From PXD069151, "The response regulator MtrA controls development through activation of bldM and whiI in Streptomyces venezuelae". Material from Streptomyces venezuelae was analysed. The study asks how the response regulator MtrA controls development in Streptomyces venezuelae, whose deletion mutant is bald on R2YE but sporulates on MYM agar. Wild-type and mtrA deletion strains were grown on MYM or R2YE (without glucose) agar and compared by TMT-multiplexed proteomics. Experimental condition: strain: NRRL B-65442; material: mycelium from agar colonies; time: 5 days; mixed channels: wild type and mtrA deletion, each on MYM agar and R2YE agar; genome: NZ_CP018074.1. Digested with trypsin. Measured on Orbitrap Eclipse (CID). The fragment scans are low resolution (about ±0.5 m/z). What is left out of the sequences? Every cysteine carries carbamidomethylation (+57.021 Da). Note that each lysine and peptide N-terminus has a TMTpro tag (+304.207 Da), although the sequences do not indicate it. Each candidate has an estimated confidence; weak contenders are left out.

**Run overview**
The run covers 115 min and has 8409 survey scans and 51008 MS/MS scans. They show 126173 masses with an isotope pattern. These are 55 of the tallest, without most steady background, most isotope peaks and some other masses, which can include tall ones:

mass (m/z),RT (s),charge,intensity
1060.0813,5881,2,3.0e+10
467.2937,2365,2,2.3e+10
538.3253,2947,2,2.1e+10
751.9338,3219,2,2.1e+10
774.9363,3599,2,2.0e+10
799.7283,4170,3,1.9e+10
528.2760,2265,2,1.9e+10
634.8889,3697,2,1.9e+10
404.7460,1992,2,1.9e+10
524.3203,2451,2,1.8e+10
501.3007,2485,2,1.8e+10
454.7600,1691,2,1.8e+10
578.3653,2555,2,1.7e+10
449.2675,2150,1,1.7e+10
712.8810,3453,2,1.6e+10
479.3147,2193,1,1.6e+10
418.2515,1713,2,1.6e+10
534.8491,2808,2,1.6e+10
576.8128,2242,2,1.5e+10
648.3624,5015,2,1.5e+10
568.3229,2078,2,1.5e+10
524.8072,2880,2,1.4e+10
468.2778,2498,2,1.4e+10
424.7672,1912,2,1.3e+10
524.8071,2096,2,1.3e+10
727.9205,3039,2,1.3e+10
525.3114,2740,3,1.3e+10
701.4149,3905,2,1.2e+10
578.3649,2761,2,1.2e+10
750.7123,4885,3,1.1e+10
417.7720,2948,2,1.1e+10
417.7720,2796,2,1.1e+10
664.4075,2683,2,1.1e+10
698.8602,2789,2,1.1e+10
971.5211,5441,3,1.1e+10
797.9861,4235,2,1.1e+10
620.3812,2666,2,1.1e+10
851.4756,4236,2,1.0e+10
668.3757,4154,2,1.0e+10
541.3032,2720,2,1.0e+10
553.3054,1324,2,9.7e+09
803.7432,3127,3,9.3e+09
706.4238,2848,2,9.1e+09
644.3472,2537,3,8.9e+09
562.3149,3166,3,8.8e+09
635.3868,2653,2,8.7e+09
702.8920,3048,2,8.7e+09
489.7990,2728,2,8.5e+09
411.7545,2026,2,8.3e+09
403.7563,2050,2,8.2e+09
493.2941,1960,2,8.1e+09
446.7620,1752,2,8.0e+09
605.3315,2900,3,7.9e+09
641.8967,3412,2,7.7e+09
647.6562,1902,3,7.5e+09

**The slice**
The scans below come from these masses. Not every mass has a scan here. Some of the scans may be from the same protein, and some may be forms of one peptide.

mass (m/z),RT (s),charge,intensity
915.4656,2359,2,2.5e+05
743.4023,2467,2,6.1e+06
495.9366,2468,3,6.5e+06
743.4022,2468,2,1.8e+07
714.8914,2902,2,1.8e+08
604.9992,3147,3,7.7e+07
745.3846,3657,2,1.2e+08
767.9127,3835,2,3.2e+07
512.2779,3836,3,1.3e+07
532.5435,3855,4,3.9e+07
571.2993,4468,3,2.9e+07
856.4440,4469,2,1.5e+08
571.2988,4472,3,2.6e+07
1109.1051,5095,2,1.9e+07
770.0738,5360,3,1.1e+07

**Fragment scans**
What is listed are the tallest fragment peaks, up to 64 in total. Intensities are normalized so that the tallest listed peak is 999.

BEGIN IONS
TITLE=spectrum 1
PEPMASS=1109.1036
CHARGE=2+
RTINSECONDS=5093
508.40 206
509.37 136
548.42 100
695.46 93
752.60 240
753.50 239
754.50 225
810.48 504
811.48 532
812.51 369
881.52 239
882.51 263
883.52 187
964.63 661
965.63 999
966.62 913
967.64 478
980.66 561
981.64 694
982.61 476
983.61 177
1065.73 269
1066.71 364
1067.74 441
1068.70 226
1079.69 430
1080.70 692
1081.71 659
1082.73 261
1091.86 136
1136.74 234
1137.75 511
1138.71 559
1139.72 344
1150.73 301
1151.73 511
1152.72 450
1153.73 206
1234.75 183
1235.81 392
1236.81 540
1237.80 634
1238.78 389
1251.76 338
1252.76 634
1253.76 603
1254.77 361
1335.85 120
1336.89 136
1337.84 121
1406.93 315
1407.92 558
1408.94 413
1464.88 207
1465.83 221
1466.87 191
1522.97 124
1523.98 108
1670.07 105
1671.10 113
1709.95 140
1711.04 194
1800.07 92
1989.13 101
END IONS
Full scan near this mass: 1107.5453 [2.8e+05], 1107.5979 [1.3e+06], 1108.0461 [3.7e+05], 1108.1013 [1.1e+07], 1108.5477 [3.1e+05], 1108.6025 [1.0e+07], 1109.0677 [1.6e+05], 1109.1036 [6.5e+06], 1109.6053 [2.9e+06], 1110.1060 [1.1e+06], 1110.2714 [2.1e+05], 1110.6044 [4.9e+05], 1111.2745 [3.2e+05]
Proposed sequence: FGERVSAVWADM[Oxidation]PK
Certainty: very likely
From: NAD-glutamate dehydrogenase (DEJ50_12505, A0A5P2D187)
Peak assignments: 548.42 y2, 695.46 y3, 810.48 y4, 881.52 y5, 980.66 b6, 1067.74 y6, 1068.70 y6 iso1, 1150.73 b8, 1237.80 y8, 1238.78 y8 iso1, 1336.89 b9, 1337.84 b9 iso1, 1407.92 b10, 1408.94 b10 iso1, 1522.97 b11, 1523.98 b11 iso1, 1670.07 b12, 1671.10 b12 iso1

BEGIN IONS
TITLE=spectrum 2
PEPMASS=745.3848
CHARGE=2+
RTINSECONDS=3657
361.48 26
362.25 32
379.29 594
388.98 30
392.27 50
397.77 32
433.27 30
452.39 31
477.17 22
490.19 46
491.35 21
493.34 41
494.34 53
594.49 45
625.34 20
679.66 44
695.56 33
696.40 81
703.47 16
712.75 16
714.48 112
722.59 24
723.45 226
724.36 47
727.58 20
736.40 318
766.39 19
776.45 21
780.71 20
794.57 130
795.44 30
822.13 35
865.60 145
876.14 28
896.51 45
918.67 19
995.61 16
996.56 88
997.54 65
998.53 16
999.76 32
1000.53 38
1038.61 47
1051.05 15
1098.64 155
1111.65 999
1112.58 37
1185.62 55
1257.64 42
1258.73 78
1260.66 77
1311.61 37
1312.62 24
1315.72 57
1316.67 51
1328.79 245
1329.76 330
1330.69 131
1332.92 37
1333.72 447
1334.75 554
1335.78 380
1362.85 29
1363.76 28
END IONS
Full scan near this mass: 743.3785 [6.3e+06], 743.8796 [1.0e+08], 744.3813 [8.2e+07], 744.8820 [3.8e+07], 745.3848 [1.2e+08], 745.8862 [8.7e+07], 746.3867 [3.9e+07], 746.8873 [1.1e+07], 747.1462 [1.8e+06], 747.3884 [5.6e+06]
Proposed sequence: STTTVAMDFGR
Certainty: near certain
From: ATP-binding protein (DEJ50_28330, A0A5P2DDL7)
Peak assignments: 362.25 y3-17, 379.29 y3, 392.27 b1, 493.34 b2, 494.34 y4, 594.49 b3, 625.34 y5, 695.56 b4, 696.40 y6, 736.40 precursor-18^2, 776.45 b5-18, 794.57 b5, 865.60 b6, 896.51 y8, 996.56 b7, 1098.64 y10, 1111.65 b8, 1112.58 b8 iso1, 1258.73 b9, 1315.72 b10, 1316.67 b10 iso1

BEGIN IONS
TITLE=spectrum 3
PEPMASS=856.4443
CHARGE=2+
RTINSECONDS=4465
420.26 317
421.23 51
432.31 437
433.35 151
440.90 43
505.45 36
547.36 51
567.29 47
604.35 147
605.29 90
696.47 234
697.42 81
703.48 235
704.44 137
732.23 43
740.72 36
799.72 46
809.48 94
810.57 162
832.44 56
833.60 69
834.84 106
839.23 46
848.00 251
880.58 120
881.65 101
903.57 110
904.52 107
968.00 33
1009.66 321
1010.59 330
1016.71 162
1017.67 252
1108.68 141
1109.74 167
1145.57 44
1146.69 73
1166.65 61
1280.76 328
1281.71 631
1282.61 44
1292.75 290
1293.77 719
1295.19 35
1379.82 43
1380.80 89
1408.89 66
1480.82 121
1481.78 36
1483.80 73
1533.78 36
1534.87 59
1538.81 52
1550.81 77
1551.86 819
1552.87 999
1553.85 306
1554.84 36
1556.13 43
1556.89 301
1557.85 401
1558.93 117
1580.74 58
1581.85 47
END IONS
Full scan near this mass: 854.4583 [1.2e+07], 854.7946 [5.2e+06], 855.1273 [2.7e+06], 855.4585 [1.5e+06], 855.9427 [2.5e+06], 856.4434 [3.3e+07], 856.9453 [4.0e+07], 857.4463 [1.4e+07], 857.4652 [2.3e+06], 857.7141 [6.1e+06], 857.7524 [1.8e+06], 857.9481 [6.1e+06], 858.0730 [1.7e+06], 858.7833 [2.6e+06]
Proposed sequence: DFELAEVGDVTGR
Certainty: near certain
From: SAM-dependent methyltransferase (DEJ46_21355, A0A5P2ATH9)
Peak assignments: 420.26 b1, 421.23 b1 iso1, 432.31 y4, 433.35 y4 iso1, 547.36 y5, 567.29 b2, 604.35 y6, 696.47 b3, 697.42 b3 iso1, 703.48 y7, 704.44 y7 iso1, 809.48 b4, 832.44 y8, 880.58 b5, 903.57 y9, 1009.66 b6, 1016.71 y10, 1108.68 b7, 1145.57 y11, 1280.76 b9, 1292.75 y12, 1379.82 b10, 1480.82 b11, 1481.78 b11 iso1

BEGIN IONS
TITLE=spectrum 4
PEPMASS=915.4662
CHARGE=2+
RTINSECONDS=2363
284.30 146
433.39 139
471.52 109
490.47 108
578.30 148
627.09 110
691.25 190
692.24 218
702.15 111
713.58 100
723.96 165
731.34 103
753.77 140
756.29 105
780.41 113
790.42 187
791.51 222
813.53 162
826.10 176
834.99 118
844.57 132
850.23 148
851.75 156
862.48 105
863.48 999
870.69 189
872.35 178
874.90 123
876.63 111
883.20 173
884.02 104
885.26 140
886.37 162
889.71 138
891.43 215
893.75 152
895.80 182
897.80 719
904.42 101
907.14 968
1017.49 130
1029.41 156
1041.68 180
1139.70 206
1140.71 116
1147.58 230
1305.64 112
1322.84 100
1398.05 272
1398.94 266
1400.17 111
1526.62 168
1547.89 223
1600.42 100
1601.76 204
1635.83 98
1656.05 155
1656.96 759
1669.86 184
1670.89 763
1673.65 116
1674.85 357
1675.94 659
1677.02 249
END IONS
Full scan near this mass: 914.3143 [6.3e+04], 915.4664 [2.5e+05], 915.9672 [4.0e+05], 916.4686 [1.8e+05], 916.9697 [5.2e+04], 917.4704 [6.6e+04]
Proposed sequence: QGGHEQVVLCQDR
Certainty: near certain
From: Valine dehydrogenase (DEJ46_18765, A0A5P2B3T7)
Peak assignments: 433.39 b1, 471.52 b6^2, 490.47 b2, 578.30 y4, 627.09 b9^2, 691.25 y5, 790.42 y6, 813.53 b5, 889.71 y7, 1017.49 y8, 1139.70 b8, 1140.71 b8 iso1, 1656.05 b12

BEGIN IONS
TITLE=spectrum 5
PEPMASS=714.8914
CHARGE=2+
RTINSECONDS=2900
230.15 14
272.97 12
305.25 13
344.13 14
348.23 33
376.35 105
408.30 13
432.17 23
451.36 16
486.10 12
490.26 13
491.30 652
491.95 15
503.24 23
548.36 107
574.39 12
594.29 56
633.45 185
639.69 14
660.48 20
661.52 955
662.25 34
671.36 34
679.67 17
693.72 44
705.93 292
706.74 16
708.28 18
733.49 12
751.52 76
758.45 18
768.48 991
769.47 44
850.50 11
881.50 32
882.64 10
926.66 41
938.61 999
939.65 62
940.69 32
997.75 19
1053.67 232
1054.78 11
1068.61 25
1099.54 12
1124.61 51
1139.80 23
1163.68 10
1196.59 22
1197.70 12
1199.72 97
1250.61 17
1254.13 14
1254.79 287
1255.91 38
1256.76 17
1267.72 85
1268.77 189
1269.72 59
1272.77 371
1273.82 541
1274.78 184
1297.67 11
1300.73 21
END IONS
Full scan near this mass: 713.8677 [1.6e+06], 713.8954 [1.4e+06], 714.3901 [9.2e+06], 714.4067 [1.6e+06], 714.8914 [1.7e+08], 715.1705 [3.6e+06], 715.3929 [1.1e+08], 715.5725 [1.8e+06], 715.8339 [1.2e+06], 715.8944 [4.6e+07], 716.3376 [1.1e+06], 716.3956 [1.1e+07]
Proposed sequence: ADGIPPAAAADR
Certainty: near certain
From: Valine dehydrogenase (DEJ46_18765, A0A5P2B3T7)
Peak assignments: 348.23 a1, 376.35 b1, 432.17 y4, 491.30 b2, 503.24 y5, 548.36 b3, 633.45 a4, 661.52 b4, 671.36 y7, 705.93 precursor-18^2, 751.52 y8-17, 768.48 y8, 769.47 y8 iso1, 881.50 y9, 882.64 y9 iso1, 926.66 b7, 938.61 y10, 939.65 y10 iso1, 1053.67 y11, 1054.78 y11 iso1, 1068.61 b9, 1139.80 b10, 1254.79 b11, 1255.91 b11 iso1

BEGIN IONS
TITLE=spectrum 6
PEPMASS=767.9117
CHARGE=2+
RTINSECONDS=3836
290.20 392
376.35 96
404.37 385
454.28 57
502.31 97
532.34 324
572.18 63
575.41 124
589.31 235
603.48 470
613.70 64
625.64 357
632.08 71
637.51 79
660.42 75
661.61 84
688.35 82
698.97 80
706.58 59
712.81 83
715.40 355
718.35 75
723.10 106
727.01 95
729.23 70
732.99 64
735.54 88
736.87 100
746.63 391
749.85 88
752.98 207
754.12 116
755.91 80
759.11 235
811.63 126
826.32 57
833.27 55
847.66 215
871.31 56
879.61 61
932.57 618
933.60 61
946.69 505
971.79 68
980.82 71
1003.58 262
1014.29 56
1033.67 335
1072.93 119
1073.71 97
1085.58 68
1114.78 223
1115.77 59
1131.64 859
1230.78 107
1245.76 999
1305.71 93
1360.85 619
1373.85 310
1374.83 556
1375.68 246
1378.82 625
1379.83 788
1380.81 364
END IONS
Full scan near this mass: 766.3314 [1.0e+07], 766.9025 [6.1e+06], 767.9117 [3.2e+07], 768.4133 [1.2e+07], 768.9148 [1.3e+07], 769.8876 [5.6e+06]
Proposed sequence: VQAPFVSPDDR
Certainty: near certain
From: LacI family transcriptional regulator (DEJ51_09385, A0A5P2DUD1)
Peak assignments: 290.20 y2, 376.35 a1, 404.37 b1, 502.31 y4, 532.34 b2, 575.41 a3, 589.31 y5, 603.48 b3, 688.35 y6, 759.11 precursor-18^2, 847.66 b5, 932.57 y8, 933.60 y8 iso1, 946.69 b6, 1003.58 y9, 1033.67 b7, 1131.64 y10, 1245.76 b9, 1360.85 b10

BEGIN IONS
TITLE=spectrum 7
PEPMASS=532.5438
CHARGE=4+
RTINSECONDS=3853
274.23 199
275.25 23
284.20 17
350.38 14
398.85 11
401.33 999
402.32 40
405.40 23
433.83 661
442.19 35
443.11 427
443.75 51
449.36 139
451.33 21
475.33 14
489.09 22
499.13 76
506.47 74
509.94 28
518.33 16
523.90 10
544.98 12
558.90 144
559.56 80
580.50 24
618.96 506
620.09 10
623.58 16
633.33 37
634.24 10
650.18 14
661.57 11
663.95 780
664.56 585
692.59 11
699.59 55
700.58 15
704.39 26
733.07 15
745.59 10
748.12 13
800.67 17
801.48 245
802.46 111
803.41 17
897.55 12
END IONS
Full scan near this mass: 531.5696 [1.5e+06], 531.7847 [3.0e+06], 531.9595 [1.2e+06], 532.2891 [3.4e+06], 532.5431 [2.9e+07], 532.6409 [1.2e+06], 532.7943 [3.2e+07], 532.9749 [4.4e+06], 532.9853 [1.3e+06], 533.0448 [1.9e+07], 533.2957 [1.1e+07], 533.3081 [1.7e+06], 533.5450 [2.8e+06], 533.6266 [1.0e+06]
Proposed sequence: LDLVHPHPLPADEDVR
Certainty: very likely
From: Acyl-CoA dehydrogenase (DEJ46_10840, A0A5P2AN73)
Peak assignments: 274.23 y2, 401.33 y7^2, 443.11 b9^3, 506.47 y9^2, 558.90 b7^2, 618.96 b14^3, 633.33 y5, 634.24 y5 iso1, 663.95 b9^2, 704.39 y6, 801.48 y7, 802.46 y7 iso1

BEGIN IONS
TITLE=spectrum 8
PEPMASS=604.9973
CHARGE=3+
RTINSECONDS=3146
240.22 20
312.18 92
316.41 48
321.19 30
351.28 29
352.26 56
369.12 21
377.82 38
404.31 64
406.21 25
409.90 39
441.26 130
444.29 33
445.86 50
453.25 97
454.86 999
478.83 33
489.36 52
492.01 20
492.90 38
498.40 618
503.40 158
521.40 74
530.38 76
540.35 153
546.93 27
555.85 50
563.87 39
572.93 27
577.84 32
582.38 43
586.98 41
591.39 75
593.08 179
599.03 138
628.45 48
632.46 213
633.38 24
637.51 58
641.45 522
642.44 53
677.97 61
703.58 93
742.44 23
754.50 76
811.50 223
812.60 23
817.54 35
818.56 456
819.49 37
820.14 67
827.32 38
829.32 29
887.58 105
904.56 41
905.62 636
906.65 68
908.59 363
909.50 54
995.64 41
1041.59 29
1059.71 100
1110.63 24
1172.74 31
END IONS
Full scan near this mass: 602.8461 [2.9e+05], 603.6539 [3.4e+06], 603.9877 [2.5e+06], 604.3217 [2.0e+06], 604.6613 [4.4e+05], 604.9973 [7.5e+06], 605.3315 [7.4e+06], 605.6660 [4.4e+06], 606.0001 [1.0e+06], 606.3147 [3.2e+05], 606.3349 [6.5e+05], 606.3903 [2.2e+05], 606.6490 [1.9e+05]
Proposed sequence: VVEADSPGITVEHR
Certainty: near certain
From: Acyl-CoA dehydrogenase (DEJ46_10840, A0A5P2AN73)
Peak assignments: 312.18 y2, 321.19 y5^2, 377.82 y6^2, 404.31 b1, 406.21 y7^2, 441.26 y3, 453.25 b6^2, 454.86 y8^2, 498.40 y9^2, 503.40 b2, 530.38 b8^2, 540.35 y4, 555.85 y10^2, 586.98 b9^2, 591.39 y11^2, 599.03 precursor-18^3, 628.45 b10-18^2, 632.46 b3, 633.38 b3 iso1, 637.51 b10^2, 641.45 y5, 642.44 y5 iso1, 677.97 b11-18^2, 703.58 b4, 754.50 y6, 811.50 y7, 812.60 y7 iso1, 818.56 b5, 819.49 b5 iso1, 820.14 b13^2, 887.58 b6-18, 905.62 b6, 906.65 b6 iso1, 908.59 y8, 909.50 y8 iso1, 995.64 y9, 1041.59 b8-18, 1059.71 b8, 1110.63 y10, 1172.74 b9

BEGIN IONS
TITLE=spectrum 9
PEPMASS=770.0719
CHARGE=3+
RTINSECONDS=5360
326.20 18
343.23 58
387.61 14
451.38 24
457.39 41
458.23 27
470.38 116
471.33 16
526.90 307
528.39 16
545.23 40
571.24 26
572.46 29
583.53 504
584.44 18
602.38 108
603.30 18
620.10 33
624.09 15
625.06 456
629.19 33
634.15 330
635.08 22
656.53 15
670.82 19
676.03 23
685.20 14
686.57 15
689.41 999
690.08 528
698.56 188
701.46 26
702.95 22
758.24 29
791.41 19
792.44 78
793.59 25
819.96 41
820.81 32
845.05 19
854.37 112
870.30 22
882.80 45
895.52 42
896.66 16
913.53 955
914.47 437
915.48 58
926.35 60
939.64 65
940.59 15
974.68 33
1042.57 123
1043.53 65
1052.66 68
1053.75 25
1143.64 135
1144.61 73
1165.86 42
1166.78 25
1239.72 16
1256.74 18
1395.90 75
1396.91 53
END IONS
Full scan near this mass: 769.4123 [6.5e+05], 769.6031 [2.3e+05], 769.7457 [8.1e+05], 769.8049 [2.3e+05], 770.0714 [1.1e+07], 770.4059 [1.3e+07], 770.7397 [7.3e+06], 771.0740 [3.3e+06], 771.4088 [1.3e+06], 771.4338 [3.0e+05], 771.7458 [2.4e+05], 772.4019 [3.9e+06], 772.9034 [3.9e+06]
Proposed sequence: TDLSAFLLTEPDVGSDPAR
Certainty: toss-up
Close rivals: TDISAFLLTEPDVGSDPAR, toss-up
From: Acyl-CoA dehydrogenase (DEJ46_10840, A0A5P2AN73)
Peak assignments (best match): 343.23 y3, 457.39 y9^2, 470.38 b6^2, 526.90 b7^2, 545.23 y5, 572.46 y11^2, 583.53 b8^2, 602.38 y6, 603.30 y6 iso1, 625.06 b9-18^2, 634.15 b9^2, 689.41 b10-18^2, 698.56 b10^2, 701.46 y7, 792.44 b5, 793.59 b5 iso1, 854.37 b13^2, 882.80 b14^2, 895.52 y9-18, 896.66 y9-18 iso1, 913.53 y9, 914.47 y9 iso1, 939.64 b6, 940.59 b6 iso1, 974.68 b16-18^2, 1042.57 y10, 1043.53 y10 iso1, 1052.66 b7, 1053.75 b7 iso1, 1143.64 y11, 1144.61 y11 iso1, 1165.86 b8, 1166.78 b8 iso1, 1256.74 y12, 1395.90 b10, 1396.91 b10 iso1

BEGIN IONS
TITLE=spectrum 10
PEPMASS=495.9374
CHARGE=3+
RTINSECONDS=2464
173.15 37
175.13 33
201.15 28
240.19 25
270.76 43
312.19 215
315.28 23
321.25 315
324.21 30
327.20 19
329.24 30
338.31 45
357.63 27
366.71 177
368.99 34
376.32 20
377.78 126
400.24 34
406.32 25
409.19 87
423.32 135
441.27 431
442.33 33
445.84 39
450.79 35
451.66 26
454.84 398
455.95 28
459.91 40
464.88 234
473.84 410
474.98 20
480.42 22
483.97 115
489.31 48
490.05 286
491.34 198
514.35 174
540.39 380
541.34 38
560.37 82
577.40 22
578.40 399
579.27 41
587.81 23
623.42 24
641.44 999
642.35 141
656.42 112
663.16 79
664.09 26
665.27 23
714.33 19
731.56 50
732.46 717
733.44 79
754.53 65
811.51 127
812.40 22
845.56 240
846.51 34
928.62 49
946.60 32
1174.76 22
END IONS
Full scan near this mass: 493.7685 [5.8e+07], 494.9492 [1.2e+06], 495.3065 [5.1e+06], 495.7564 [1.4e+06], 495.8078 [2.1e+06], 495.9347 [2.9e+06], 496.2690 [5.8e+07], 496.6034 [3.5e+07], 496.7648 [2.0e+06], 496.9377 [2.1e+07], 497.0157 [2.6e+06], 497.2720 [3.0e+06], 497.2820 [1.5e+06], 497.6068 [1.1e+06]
Against scan 8, this peptide measures about 327.18 Da lighter. Shared peaks include scan 8's y4, y5, y5^2, y6, y6^2, y7, y7^2 and y8^2. Shifted by that mass, divided by the ion's charge: that scan's b4 to 376.32 (b1 here), b5 to 491.34 (b2 here), b6 to 578.40 (b3 here), b8 to 732.46 (b5 here), b8^2 to 366.71 (b5^2 here).
Proposed sequence: ADSPGITVEHR
Certainty: near certain
From: Acyl-CoA dehydrogenase (DEJ46_10840, A0A5P2AN73)
Peak assignments: 175.13 y1, 270.76 y4^2, 312.19 y2, 321.25 y5^2, 366.71 b5^2, 376.32 b1, 377.78 y6^2, 406.32 y7^2, 423.32 b6^2 or y3-18, 441.27 y3, 442.33 y3 iso1, 445.84 y8-18^2, 454.84 y8^2, 464.88 b7-18^2, 473.84 b7^2, 491.34 b2, 514.35 b8-18^2, 540.39 y4, 541.34 y4 iso1, 560.37 b3-18, 578.40 b3, 579.27 b3 iso1, 587.81 b9^2, 623.42 y5-18, 641.44 y5, 642.35 y5 iso1, 656.42 b10^2, 732.46 b5, 733.44 b5 iso1, 754.53 y6, 811.51 y7, 812.40 y7 iso1, 845.56 b6, 846.51 b6 iso1, 928.62 b7-18, 946.60 b7, 1174.76 b9

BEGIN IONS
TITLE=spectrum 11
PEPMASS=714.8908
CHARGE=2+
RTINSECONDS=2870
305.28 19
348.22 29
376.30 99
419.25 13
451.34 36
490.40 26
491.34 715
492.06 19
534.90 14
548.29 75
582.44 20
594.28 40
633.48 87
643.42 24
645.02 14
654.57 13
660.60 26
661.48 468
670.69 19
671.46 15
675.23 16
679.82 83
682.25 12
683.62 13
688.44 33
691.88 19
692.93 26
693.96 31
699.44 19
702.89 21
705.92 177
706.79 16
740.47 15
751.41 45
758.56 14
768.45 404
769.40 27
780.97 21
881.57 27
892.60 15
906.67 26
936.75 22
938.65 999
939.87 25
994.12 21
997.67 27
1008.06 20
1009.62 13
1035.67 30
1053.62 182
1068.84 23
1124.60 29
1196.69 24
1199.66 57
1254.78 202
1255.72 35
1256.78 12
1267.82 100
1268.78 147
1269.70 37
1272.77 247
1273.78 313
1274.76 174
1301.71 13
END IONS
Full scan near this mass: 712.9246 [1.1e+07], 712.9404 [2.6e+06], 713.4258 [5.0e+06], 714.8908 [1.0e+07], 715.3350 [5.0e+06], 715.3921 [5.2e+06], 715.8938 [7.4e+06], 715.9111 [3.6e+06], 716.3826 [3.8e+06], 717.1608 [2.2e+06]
Same precursor as scan 5. Shared peaks include scan 5's b2, b3, b4, b11, y8, y9, y10 and y11.
Proposed sequence: ADGIPPAAAADR
Certainty: near certain
From: Valine dehydrogenase (DEJ46_18765, A0A5P2B3T7)
Peak assignments: 348.22 a1, 376.30 b1, 491.34 b2, 548.29 b3, 633.48 a4, 643.42 b4-18, 661.48 b4, 705.92 precursor-18^2, 751.41 y8-17, 768.45 y8, 769.40 y8 iso1, 881.57 y9, 938.65 y10, 997.67 b8, 1035.67 y11-18, 1053.62 y11, 1254.78 b11, 1255.72 b11 iso1

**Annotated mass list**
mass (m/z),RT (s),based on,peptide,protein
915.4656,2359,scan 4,QGGHEQVVLCQDR,Valine dehydrogenase (A0A5P2B3T7)
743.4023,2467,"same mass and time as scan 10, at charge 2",ADSPGITVEHR,Acyl-CoA dehydrogenase (A0A5P2AN73)
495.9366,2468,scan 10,ADSPGITVEHR,Acyl-CoA dehydrogenase (A0A5P2AN73)
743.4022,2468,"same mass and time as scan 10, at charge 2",ADSPGITVEHR,Acyl-CoA dehydrogenase (A0A5P2AN73)
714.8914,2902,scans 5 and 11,ADGIPPAAAADR,Valine dehydrogenase (A0A5P2B3T7)
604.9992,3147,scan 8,VVEADSPGITVEHR,Acyl-CoA dehydrogenase (A0A5P2AN73)
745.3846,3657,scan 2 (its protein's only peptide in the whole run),STTTVAMDFGR,ATP-binding protein (A0A5P2DDL7) (rests on one peptide)
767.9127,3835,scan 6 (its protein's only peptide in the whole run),VQAPFVSPDDR,LacI family transcriptional regulator (A0A5P2DUD1) (rests on one peptide)
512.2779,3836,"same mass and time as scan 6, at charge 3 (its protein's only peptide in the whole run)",VQAPFVSPDDR,LacI family transcriptional regulator (A0A5P2DUD1) (rests on one peptide)
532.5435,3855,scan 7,LDLVHPHPLPADEDVR,Acyl-CoA dehydrogenase (A0A5P2AN73)
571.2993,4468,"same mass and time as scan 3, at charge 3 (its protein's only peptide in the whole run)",DFELAEVGDVTGR,SAM-dependent methyltransferase (A0A5P2ATH9) (rests on one peptide)
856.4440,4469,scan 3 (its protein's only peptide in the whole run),DFELAEVGDVTGR,SAM-dependent methyltransferase (A0A5P2ATH9) (rests on one peptide)
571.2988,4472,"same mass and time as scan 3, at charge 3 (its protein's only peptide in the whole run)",DFELAEVGDVTGR,SAM-dependent methyltransferase (A0A5P2ATH9) (rests on one peptide)
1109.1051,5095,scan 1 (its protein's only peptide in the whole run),FGERVSAVWADM[Oxidation]PK,NAD-glutamate dehydrogenase (A0A5P2D187) (rests on one peptide)
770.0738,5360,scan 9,TDLSAFLLTEPDVGSDPAR (I or L uncertain),Acyl-CoA dehydrogenase (A0A5P2AN73)

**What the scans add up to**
- Scans 4, 5 and 11: 2 peptides of Valine dehydrogenase (DEJ46_18765, A0A5P2B3T7). These scans cover residues 23-35 and 343-354 of its 366 residues.
- Scans 7, 8, 9 and 10: 4 peptides of Acyl-CoA dehydrogenase (DEJ46_10840, A0A5P2AN73). These scans cover residues 44-59, 168-186 and 236-249 of its 641 residues.